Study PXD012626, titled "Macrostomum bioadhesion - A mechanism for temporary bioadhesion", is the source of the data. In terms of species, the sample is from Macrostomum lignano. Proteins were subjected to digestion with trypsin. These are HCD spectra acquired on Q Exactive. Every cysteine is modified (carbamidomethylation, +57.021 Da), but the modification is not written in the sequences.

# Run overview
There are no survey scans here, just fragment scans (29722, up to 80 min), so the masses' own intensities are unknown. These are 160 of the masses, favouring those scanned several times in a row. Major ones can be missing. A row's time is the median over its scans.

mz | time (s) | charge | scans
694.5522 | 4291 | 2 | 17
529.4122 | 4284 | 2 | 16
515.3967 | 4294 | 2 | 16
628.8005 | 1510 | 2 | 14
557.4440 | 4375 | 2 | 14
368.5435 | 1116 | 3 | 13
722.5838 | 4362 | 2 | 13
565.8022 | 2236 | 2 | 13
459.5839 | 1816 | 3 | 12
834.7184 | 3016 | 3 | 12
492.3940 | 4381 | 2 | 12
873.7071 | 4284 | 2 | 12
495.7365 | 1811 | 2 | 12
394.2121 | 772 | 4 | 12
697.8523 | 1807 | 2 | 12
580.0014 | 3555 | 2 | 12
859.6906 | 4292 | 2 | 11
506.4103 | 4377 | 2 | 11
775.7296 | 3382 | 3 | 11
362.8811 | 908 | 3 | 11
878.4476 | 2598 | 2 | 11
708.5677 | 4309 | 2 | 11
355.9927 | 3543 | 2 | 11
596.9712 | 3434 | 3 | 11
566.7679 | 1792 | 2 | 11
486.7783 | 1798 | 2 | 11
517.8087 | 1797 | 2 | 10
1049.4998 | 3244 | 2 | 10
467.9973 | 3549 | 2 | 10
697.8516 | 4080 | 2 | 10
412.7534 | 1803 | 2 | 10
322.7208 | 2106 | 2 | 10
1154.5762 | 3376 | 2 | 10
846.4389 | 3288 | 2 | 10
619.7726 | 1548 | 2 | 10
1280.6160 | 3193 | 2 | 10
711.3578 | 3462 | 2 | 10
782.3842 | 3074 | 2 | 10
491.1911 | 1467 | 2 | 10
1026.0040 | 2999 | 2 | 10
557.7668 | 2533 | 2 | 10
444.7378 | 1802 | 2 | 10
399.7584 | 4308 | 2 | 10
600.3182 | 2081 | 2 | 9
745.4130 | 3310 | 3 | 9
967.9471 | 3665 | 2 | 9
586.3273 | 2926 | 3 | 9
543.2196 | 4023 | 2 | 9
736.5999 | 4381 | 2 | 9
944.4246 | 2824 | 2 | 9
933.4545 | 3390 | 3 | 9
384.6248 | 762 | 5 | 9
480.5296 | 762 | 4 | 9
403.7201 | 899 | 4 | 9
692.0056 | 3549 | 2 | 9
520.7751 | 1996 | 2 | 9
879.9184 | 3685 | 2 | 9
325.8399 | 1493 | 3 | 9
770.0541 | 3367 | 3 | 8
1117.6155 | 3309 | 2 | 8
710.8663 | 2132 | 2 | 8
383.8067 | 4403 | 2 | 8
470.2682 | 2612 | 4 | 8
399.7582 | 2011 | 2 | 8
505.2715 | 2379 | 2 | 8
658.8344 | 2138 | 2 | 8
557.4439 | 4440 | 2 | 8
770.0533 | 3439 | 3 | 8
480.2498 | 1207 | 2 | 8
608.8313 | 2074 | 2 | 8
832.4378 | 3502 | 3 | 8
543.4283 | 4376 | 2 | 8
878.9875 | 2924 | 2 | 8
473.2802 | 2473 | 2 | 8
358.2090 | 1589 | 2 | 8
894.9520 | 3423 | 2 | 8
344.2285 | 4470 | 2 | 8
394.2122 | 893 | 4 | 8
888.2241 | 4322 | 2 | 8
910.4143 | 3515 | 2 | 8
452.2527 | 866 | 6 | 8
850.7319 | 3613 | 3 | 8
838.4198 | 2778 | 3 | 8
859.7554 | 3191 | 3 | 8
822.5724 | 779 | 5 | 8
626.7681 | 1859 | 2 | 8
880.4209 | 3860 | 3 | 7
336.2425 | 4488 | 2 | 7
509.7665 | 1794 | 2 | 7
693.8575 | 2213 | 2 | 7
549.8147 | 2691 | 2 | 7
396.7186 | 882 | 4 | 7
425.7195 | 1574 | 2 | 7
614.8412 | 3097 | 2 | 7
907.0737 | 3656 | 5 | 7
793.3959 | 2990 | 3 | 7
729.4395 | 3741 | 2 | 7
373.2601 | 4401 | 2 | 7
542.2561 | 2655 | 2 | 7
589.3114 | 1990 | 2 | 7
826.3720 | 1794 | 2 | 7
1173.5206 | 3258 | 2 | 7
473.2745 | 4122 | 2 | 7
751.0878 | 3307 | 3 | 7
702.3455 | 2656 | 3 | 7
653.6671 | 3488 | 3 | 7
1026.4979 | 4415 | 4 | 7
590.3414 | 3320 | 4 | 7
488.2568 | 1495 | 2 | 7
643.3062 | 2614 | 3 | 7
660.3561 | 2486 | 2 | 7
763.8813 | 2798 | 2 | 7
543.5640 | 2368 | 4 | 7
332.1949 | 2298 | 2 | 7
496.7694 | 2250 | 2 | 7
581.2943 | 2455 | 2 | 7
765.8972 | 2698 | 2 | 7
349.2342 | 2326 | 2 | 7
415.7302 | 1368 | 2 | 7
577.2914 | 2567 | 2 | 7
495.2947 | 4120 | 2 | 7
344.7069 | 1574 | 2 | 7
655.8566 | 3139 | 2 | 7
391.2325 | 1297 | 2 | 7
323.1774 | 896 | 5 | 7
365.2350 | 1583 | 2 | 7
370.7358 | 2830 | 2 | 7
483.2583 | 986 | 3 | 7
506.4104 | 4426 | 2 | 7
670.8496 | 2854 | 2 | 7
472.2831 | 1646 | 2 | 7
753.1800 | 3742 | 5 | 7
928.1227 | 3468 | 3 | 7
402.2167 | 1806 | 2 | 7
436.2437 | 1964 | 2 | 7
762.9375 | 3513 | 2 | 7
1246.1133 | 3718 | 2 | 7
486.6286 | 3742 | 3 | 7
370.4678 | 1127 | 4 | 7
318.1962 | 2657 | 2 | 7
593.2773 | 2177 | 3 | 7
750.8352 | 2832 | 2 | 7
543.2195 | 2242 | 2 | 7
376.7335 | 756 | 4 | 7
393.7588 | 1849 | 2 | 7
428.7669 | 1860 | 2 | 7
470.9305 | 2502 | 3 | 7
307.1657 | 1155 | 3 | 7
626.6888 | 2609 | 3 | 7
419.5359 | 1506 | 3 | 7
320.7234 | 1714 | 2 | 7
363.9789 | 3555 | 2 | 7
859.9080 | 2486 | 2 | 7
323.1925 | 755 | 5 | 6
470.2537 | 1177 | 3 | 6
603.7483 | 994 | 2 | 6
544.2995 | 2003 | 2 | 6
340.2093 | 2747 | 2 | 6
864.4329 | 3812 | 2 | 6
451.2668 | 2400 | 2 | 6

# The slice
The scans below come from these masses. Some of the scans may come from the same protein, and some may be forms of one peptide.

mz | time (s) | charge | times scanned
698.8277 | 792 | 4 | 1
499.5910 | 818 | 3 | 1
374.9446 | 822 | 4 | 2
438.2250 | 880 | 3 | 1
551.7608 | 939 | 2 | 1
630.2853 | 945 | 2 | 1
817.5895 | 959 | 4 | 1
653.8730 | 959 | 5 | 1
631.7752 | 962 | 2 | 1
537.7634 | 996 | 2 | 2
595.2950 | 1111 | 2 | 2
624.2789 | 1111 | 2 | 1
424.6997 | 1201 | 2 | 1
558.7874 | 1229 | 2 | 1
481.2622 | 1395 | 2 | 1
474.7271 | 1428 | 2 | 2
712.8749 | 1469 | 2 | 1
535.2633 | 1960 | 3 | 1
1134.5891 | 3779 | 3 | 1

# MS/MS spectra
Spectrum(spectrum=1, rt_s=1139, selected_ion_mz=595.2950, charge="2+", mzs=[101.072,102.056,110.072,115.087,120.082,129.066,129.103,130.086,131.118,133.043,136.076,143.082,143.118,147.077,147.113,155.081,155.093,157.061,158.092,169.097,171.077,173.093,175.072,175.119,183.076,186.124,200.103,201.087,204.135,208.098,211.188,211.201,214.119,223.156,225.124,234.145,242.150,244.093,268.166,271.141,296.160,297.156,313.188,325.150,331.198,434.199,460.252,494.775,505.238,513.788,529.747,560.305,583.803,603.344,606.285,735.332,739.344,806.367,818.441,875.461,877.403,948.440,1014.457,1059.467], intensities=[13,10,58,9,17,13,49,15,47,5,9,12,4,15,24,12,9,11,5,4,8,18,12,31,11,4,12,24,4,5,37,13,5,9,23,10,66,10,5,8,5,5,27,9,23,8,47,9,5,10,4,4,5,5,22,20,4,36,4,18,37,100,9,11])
Peak assignments:
101.072,imm(Q)
102.056,imm(E)
158.092,y1-NH3
175.119,y1
214.119,int(AAA)
225.124,b2-NH3
242.150,b2
271.141,int(QAA)
296.160,b3-NH3
313.188,b3
434.199,y4
505.238,y5
529.747,y11-H2O++
606.285,y6
735.332,y7
806.367,y8
877.403,y9
948.440,y10
1059.467,y11-NH3
Candidate: LQAAAETASGDR (99%)

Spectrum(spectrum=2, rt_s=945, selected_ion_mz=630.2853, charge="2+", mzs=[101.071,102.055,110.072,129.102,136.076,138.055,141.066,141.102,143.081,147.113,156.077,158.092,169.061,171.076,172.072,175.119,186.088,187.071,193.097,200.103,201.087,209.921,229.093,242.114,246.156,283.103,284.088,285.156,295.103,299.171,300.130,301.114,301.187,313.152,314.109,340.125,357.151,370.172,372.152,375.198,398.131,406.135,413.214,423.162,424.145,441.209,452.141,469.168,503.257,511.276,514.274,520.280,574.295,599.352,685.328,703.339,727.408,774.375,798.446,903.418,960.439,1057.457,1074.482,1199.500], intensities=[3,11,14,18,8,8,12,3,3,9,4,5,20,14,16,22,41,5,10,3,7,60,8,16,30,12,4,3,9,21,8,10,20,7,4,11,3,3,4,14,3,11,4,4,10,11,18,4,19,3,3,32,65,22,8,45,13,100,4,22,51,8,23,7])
Peak assignments:
101.071,imm(Q)
102.055,imm(E)
158.092,a2
169.061,b2-NH3
172.072,int(NG)
175.119,y1
186.088,b2
187.071,int(GE)
200.103,int(AQ)
201.087,int(EA)
229.093,int(NN)
246.156,y2
283.103,b3-NH3
300.130,b3
301.114,int(NGE)
340.125,b4-NH3
357.151,b4
372.152,int(NGEA)
375.198,y3
469.168,b5-NH3
503.257,y4
574.295,y5
685.328,y6-H2O
703.339,y6
774.375,y7
903.418,y8
960.439,y9
1057.457,y10-NH3
1074.482,y10
Candidate: ANNGEAEAQEAR (99%)

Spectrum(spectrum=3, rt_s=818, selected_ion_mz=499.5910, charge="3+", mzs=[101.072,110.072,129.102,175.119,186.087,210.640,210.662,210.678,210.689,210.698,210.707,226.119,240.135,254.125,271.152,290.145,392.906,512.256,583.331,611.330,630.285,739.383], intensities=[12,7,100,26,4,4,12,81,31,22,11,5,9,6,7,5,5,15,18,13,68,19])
Peak assignments:
101.072,imm(Q)
175.119,y1
254.125,b2-NH3
271.152,b2
290.145,y2
512.256,b5
583.331,a6
611.330,b6
630.285,y5
739.383,b7
Candidate: NRPGSVQKPNEDR (99%)

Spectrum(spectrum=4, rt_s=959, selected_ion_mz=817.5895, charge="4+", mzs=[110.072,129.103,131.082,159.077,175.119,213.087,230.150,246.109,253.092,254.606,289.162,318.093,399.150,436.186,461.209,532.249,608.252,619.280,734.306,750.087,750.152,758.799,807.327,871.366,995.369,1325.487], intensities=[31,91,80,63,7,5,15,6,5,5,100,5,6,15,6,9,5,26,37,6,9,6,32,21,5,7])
Peak assignments:
110.072,imm(H)
131.082,a2
159.077,b2
175.119,y1
213.087,int(PD)
230.150,int(TK)
246.109,b3
253.092,int(HD)
289.162,y2
318.093,int(SDD)
399.150,int(PDAD)
436.186,y8++
461.209,y4
532.249,y5
608.252,y11++
619.280,y6
734.306,y7
758.799,y14++
807.327,y15++
871.366,y8
Candidate: SASDDDNASKDETSTKPDADSEQHDSAGDNR at M+2 (90%)

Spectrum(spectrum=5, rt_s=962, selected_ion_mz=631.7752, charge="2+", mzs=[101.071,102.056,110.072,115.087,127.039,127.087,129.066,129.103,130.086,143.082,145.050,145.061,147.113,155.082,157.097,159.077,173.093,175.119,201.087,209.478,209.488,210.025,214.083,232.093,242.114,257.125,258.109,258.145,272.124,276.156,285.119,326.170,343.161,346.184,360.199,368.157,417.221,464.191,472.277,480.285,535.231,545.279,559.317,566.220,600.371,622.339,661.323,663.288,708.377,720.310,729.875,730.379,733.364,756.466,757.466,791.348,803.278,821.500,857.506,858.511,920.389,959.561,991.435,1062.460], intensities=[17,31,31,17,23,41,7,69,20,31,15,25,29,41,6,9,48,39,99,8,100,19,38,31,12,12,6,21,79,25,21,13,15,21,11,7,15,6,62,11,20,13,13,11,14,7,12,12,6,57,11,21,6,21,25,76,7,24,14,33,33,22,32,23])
Peak assignments:
101.071,imm(Q)
102.056,imm(E)
173.093,a2
175.119,y1
201.087,b2
257.125,int(AGQ)
258.109,int(EAG)
272.124,b3
343.161,b4
464.191,y3
535.231,y4
663.288,y5
720.310,y6
791.348,y7
920.389,y8
991.435,y9
1062.460,y10
Candidate: AEAAEAGQACER (99%)

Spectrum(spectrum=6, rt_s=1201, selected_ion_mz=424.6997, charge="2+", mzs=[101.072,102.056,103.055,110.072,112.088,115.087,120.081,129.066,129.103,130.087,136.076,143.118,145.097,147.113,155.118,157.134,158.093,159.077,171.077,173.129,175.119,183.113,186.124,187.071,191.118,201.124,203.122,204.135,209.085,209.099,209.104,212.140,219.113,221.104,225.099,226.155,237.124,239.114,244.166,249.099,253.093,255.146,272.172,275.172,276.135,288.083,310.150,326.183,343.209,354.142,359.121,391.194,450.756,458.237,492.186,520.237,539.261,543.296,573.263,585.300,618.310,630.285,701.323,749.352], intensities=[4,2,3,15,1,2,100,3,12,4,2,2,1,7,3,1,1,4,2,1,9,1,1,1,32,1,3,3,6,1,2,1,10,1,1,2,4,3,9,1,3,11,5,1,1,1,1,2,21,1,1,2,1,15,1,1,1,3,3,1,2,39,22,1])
Peak assignments:
101.072,imm(Q)
102.056,imm(E)
112.088,imm(R-NH3)
120.081,imm(F)
158.093,y1-NH3
159.077,int(GE-CO)
175.119,y1
187.071,int(GE)
255.146,y2-NH3
272.172,y2
458.237,y4
701.323,y6
Candidate: FDQGEPR (60%)

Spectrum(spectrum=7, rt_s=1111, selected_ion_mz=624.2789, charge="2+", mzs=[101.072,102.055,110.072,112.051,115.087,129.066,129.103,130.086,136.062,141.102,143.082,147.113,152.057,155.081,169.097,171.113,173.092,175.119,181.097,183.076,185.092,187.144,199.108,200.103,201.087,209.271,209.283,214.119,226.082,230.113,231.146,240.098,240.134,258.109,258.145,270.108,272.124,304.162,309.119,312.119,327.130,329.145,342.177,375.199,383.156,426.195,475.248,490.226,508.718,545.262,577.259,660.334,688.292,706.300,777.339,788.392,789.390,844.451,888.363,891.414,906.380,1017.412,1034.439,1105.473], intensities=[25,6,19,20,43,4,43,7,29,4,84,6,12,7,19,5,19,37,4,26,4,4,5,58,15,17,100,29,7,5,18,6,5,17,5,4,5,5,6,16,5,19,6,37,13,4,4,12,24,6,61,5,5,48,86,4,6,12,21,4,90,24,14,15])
Peak assignments:
101.072,imm(Q)
102.055,imm(E)
115.087,a2
143.082,b2
173.092,int(EA-CO)
175.119,y1
183.076,int(EA-H2O)
200.103,int(AQ)
201.087,int(EA)
214.119,b3
230.113,int(QE-CO)
240.098,int(QE-H2O)
258.109,int(QE)
304.162,y2
329.145,int(AQE)
342.177,b4
375.199,y3
490.226,y4
508.718,y9-H2O++
577.259,y5
688.292,y6-H2O
706.300,y6
777.339,y7
888.363,y8-H2O
906.380,y8
1017.412,y9-NH3
1034.439,y9
1105.473,y10
Candidate: AAAQEAESDAER (99%)

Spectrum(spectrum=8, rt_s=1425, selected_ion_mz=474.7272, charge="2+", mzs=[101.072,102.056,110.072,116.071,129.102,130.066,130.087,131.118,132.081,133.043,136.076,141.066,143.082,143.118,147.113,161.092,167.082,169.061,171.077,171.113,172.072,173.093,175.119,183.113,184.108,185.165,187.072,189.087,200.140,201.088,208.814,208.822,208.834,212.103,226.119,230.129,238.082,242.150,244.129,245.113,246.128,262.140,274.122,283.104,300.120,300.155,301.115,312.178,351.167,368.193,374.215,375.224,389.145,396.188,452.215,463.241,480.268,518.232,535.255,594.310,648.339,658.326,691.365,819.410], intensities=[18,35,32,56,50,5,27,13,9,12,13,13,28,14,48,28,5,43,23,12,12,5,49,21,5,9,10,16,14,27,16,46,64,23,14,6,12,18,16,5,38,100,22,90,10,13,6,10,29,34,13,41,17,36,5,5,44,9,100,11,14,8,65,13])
Peak assignments:
102.056,a1
129.102,y1-H2O
130.087,y1-NH3
133.043,imm(C(cam))
147.113,y1
169.061,b2-H2O
187.072,b2
244.129,y2-H2O
245.113,y2-NH3
262.140,y2
283.104,b3-H2O
301.115,b3
375.224,y3
396.188,b4-H2O
518.232,y4-NH3
535.255,y4
648.339,y5
819.410,y7
Candidate: EGNICIDK (99%)

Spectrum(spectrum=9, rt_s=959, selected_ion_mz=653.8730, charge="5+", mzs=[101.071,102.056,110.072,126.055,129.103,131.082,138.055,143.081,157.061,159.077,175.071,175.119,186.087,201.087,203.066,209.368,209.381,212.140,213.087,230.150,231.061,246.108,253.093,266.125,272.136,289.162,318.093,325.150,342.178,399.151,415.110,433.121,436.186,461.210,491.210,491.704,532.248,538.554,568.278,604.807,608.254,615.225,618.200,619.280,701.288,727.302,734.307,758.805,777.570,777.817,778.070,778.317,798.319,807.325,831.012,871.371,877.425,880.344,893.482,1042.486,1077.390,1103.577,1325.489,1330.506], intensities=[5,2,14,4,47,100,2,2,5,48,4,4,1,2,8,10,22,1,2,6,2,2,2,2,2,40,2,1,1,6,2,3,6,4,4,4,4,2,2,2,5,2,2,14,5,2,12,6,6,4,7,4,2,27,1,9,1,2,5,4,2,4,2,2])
Peak assignments:
101.071,imm(Q)
102.056,imm(E)
110.072,imm(H)
131.082,a2
159.077,b2
175.071,int(SD-CO)
175.119,y1
186.087,int(NA)
203.066,int(SD)
212.140,int(TK-H2O)
213.087,int(PD)
230.150,int(TK)
231.061,int(DD)
246.108,b3
253.093,int(HD)
266.125,int(QH)
272.136,y2-NH3
289.162,y2
318.093,int(SDD)
399.151,int(PDAD)
433.121,int(SDDD)
436.186,y8++
461.210,y4
491.210,y9-H2O++
491.704,y9-NH3++
532.248,y5
538.554,y15+++
608.254,y11++
615.225,int(PDADSE)
619.280,y6
701.288,y13++
734.307,y7
758.805,y14++
798.319,y15-H2O++
807.325,y15++
871.371,y8
Candidate: SASDDDNASKDETSTKPDADSEQHDSAGDNR (90%)

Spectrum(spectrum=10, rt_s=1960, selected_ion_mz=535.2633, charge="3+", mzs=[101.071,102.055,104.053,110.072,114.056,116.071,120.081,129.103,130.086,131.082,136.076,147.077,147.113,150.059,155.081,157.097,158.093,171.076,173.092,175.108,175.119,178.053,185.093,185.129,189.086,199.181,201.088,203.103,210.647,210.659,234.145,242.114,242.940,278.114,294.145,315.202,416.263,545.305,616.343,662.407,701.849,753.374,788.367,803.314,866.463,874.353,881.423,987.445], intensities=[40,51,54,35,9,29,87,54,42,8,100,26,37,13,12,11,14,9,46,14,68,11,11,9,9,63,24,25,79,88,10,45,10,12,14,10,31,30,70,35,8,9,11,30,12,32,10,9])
Peak assignments:
101.071,imm(Q)
102.055,imm(E)
158.093,y1-NH3
173.092,a2
175.119,y1
201.088,b2
416.263,y3
545.305,y4
616.343,y5
701.849,y12++
803.314,b7
874.353,b8
987.445,b9
Candidate: AETDRDDALAELQR at M+1 (99%)

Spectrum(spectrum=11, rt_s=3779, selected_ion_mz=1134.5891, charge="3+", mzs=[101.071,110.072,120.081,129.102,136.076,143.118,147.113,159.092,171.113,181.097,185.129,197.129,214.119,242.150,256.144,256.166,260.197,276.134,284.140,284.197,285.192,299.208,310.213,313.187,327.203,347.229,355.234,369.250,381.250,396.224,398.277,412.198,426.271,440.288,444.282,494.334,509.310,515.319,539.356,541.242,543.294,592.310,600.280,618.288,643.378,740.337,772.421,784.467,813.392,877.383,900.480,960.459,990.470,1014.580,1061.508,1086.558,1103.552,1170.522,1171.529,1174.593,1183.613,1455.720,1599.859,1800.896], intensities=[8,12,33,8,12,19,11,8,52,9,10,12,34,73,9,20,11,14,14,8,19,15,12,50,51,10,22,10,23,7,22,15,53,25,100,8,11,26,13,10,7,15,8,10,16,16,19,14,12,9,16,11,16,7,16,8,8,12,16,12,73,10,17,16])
Peak assignments: -
Candidate: no reliable match

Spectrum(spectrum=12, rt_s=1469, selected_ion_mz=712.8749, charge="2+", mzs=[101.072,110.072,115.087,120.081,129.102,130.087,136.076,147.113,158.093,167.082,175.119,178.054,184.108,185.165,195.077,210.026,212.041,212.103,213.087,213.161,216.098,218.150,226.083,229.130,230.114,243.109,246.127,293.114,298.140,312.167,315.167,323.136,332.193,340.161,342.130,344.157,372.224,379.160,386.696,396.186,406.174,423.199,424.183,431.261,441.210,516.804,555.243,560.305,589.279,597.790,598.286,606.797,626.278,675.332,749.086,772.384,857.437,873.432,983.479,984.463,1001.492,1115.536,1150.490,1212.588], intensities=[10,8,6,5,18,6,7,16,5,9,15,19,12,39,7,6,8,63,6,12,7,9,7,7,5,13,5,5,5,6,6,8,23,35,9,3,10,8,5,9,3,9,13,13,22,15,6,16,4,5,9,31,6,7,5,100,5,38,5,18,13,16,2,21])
Peak assignments:
101.072,imm(Q)
129.102,y1-H2O
130.087,y1-NH3
147.113,y1
184.108,int(PN-CO)
185.165,a2
212.103,int(PN)
213.087,int(PD)
213.161,b2
218.150,y2
230.114,int(QT)
243.109,int(NQ)
315.167,y3-NH3
332.193,y3
340.161,int(PNQ)
342.130,int(PDE)
344.157,int(NQT)
386.696,y7++
431.261,y4
441.210,int(PNQT)
555.243,int(PDEVN)
560.305,y5
597.790,y11-H2O++
598.286,y11-NH3++
606.797,y11++
626.278,int(PDEVNA)
675.332,y6
772.384,y7
873.432,y8
983.479,y9-H2O
984.463,y9-NH3
1001.492,y9
1115.536,y10
1212.588,y11
Candidate: IVPNQTPDEVNAK (99%)

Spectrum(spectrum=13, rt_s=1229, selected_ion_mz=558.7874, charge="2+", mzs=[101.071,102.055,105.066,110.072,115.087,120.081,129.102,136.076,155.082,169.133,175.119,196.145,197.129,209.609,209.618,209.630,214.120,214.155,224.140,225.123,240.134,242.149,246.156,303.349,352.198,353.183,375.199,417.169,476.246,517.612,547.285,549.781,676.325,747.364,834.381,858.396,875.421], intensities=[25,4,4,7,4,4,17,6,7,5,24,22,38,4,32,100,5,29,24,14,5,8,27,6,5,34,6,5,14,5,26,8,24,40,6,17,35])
Peak assignments:
101.071,a1
102.055,imm(E)
175.119,y1
214.155,a2
224.140,b2-H2O
225.123,b2-NH3
242.149,b2
246.156,y2
352.198,b3-H2O
353.183,b3-NH3
375.199,y3
476.246,y4
547.285,y5
549.781,parent-H2O++
676.325,y6
747.364,y7
858.396,y8-NH3
875.421,y8
Candidate: QLQAEATEAR (99%)

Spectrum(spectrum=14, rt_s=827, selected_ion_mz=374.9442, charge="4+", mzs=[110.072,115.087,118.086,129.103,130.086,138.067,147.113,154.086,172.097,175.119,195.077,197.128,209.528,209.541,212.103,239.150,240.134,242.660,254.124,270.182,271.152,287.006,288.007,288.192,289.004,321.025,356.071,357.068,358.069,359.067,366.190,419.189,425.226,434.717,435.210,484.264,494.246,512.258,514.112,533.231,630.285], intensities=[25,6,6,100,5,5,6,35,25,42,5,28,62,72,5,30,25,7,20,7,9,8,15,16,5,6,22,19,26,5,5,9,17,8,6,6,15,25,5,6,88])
Same neutral mass as scan 3, at another charge and at about the same time. The peaks in common include that scan's b2, b5, y1 and y5.
Peak assignments:
175.119,y1
254.124,b2-NH3
271.152,b2
419.189,y3
425.226,b4
434.717,y7-H2O++
435.210,y7-NH3++
484.264,a5
494.246,b5-H2O
512.258,b5
533.231,y4
630.285,y5
Candidate: NRPGSVQKPNEDR (99%)

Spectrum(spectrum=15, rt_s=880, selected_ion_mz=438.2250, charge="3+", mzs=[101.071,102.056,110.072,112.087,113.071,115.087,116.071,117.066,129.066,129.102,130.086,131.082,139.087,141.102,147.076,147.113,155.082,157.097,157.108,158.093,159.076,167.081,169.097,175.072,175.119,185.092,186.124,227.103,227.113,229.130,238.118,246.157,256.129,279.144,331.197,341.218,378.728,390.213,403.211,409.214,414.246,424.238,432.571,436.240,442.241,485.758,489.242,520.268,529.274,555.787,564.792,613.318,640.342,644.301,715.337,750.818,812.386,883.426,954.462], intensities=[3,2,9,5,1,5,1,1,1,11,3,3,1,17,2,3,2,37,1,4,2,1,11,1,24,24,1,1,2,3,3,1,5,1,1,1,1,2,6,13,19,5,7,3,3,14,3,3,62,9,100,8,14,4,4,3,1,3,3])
Peak assignments:
102.056,imm(E)
112.087,imm(R-NH3)
131.082,int(AS-CO)
141.102,int(PA-CO)
147.076,int(SS-CO)
157.097,a2
157.108,y1-H2O
158.093,y1-NH3
159.076,int(AS)
167.081,b2-H2O
169.097,int(PA)
175.072,int(SS)
175.119,y1
185.092,b2
227.103,int(PE)
229.130,y2-NH3
238.118,b3-H2O
246.157,y2
256.129,b3
390.213,y7-NH3++
409.214,y12+++
414.246,y4
442.241,y8++
485.758,y9++
520.268,y10-H2O++
529.274,y10++
555.787,y11-H2O++
564.792,y11++
613.318,y12++
640.342,y6
Candidate: SPASSSRPEPAAR (99%)

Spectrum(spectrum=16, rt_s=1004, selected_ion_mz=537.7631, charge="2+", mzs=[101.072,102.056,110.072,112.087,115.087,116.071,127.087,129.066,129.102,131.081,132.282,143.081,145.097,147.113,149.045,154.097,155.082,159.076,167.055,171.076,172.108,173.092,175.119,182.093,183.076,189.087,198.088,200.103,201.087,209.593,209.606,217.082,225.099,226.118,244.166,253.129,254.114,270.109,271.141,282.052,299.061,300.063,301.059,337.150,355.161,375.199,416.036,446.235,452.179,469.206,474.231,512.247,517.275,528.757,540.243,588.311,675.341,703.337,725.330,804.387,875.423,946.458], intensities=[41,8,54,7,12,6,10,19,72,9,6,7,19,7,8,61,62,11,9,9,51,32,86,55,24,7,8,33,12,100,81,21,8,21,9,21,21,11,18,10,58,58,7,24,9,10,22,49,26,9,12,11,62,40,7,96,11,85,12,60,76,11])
Peak assignments:
101.072,a1
102.056,imm(E)
112.087,imm(R-NH3)
115.087,int(AA-CO)
143.081,int(AA)
145.097,int(AT-CO)
155.082,int(AT-H2O)
172.108,a2
173.092,int(AT)
175.119,y1
182.093,b2-H2O
183.076,b2-NH3
189.087,int(TD-CO)
200.103,b2
201.087,int(AE)
217.082,int(TD)
253.129,b3-H2O
254.114,b3-NH3
271.141,b3
355.161,b4-NH3
375.199,y3
446.235,y4
469.206,b5-H2O
517.275,y5
528.757,parent-H2O++
540.243,b6-H2O
588.311,y6
703.337,y7
804.387,y8
875.423,y9
946.458,y10
Candidate: QAATDAAAAER (99%)

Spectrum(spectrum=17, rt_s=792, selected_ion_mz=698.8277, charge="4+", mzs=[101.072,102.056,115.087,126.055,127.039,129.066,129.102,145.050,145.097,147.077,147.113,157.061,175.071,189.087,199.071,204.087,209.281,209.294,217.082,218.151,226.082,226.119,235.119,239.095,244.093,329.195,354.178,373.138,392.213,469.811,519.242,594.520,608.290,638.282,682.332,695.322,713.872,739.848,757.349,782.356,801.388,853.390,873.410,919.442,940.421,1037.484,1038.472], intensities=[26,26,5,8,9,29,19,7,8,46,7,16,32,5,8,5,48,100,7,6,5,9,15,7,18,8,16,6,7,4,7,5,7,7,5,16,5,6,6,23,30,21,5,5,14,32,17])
Peak assignments:
101.072,imm(Q)
102.056,imm(E)
129.102,y1-H2O
147.077,a2
147.113,y1
157.061,b2-H2O
175.071,b2
189.087,int(SE-CO)
199.071,int(SE-H2O)
217.082,int(SE)
218.151,y2
226.119,int(PQ)
235.119,int(PH)
244.093,b3-H2O
354.178,int(PQQ)
373.138,b4-H2O
392.213,y4
519.242,y11++
608.290,y6
695.322,y7
782.356,y8
801.388,y22+++
853.390,y9
873.410,y24+++
940.421,y10
1037.484,y11
Candidate: SSSEPHHQQQQKPQQPSASSSESSAK (90%)

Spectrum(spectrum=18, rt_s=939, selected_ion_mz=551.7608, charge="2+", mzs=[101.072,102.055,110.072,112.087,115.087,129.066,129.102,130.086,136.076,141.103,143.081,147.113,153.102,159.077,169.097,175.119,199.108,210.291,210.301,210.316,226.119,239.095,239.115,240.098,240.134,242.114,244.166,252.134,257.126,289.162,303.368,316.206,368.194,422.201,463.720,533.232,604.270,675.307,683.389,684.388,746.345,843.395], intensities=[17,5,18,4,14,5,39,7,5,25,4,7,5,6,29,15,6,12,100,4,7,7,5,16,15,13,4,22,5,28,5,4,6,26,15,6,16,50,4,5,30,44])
Peak assignments:
102.055,imm(E)
112.087,imm(R-NH3)
159.077,b2
175.119,y1
240.134,int(PAA)
242.114,b3-H2O
289.162,y2
422.201,y8++
463.720,y9-H2O++
533.232,y4
604.270,y5
675.307,y6
746.345,y7
843.395,y8
Candidate: ASTPAAAEDNR (99%)

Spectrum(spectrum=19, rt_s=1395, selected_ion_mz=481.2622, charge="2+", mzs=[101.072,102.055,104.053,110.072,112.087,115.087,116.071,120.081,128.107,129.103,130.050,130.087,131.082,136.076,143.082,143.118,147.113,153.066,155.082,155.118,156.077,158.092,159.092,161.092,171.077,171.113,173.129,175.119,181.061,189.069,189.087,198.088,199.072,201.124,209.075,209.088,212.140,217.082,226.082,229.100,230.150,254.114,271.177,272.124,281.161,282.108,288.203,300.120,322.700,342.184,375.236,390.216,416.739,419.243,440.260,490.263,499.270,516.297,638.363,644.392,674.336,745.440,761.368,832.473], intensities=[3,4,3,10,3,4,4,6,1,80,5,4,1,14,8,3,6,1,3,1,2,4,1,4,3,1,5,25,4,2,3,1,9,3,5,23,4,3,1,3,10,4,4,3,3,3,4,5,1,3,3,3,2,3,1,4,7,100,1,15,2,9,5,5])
Peak assignments:
102.055,a1
104.053,imm(M)
112.087,imm(R-NH3)
130.050,b1
158.092,y1-NH3
175.119,y1
189.087,a2
199.072,b2-H2O
212.140,int(TK-H2O)
217.082,b2
229.100,int(PM)
230.150,int(TK)
271.177,y2-NH3
288.203,y2
300.120,b3-H2O
322.700,y5++
342.184,int(PML)
416.739,y7++
419.243,y3
499.270,y4-NH3
516.297,y4
644.392,y5
745.440,y6
832.473,y7
Candidate: [Acetyl]-SSTKPMLR (99%)

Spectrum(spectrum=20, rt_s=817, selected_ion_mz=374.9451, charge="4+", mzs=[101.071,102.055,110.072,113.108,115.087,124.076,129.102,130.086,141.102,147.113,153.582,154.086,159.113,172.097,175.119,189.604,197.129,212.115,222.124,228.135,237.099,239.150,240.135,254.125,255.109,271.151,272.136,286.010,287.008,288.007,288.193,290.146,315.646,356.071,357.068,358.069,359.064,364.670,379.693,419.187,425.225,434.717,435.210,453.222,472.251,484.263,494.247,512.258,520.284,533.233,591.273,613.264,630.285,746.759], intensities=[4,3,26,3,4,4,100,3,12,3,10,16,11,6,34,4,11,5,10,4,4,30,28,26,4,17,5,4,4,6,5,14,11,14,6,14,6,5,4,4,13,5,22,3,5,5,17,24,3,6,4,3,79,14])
The same neutral mass as scan 3, at another charge and at about the same time. The peaks in common include scan 3's b2, b5, y1, y2 and y5.
Peak assignments:
101.071,imm(Q)
102.055,imm(E)
175.119,y1
228.135,int(VQ)
254.125,b2-NH3
271.151,b2
272.136,y2-H2O
290.146,y2
315.646,y5++
379.693,y6++
419.187,y3
425.225,b4
434.717,y7-H2O++
435.210,y7-NH3++
484.263,a5
494.247,b5-H2O
512.258,b5
533.233,y4
613.264,y5-NH3
630.285,y5
Candidate: NRPGSVQKPNEDR (99%)

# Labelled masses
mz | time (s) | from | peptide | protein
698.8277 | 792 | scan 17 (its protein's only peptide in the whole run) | SSSEPHHQQQQKPQQPSASSSESSAK | E3 ubiquitin protein ligase (A0A267G4X5) (rests on one peptide)
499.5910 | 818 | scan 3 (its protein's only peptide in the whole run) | NRPGSVQKPNEDR | Laminin subunit alpha-2 (A0A1I8JM39) (rests on one peptide)
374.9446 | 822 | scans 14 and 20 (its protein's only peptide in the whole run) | NRPGSVQKPNEDR | Laminin subunit alpha-2 (A0A1I8JM39) (rests on one peptide)
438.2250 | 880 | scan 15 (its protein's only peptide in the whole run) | SPASSSRPEPAAR | Uncharacterized protein (A0A267GX03) (rests on one peptide)
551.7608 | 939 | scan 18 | ASTPAAAEDNR | Myosin_tail_1 domain-containing protein (A0A1I8GMH2)
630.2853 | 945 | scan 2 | ANNGEAEAQEAR | Myosin_tail_1 domain-containing protein (A0A1I8GMH2)
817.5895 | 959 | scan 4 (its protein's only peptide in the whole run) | SASDDDNASKDETSTKPDADSEQHDSAGDNR at M+2 | Uncharacterized protein (A0A267EQX7) (rests on one peptide)
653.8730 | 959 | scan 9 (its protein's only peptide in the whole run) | SASDDDNASKDETSTKPDADSEQHDSAGDNR | Uncharacterized protein (A0A267EQX7) (rests on one peptide)
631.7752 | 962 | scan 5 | AEAAEAGQACER | Myosin_tail_1 domain-containing protein (A0A1I8GMH2)
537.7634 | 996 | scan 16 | QAATDAAAAER | Myosin_tail_1 domain-containing protein (A0A1I8GMH2)
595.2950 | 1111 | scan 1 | LQAAAETASGDR | Myosin_tail_1 domain-containing protein (A0A1I8GMH2)
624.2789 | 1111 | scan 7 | AAAQEAESDAER | Myosin_tail_1 domain-containing protein (A0A1I8GMH2)
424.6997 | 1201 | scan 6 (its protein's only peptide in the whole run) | FDQGEPR (uncertain) | RNA-directed RNA polymerase (A0A267GS89), if the peptide is right (rests on one peptide)
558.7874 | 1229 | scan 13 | QLQAEATEAR | Myosin_tail_1 domain-containing protein (A0A1I8GMH2)
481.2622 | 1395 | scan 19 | [Acetyl]-SSTKPMLR | Uncharacterized protein (A0A267EHS0)
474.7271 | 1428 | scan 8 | EGNICIDK | Uncharacterized protein (A0A267EHS0)
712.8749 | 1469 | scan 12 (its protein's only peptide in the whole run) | IVPNQTPDEVNAK | Peptidase M20 dimerisation domain-containing protein (A0A267GHE5) (rests on one peptide)
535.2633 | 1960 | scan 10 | AETDRDDALAELQR at M+1 | Myosin_tail_1 domain-containing protein (A0A1I8GMH2)
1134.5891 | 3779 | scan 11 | unassigned | -

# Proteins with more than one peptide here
- Scans 1, 2, 5, 7, 10, 13, 16 and 18: 8 peptides of Myosin_tail_1 domain-containing protein (A0A1I8GMH2). These scans cover residues 200-210, 340-353, 365-376, 455-464, 535-546, 560-570, 675-686 and 806-817 of its 912 residues.
- Scans 8 and 19: 2 peptides of Uncharacterized protein (BOX15_Mlig014697g1, A0A267EHS0). These scans cover residues 4-11 and 80-87 of its 89 residues.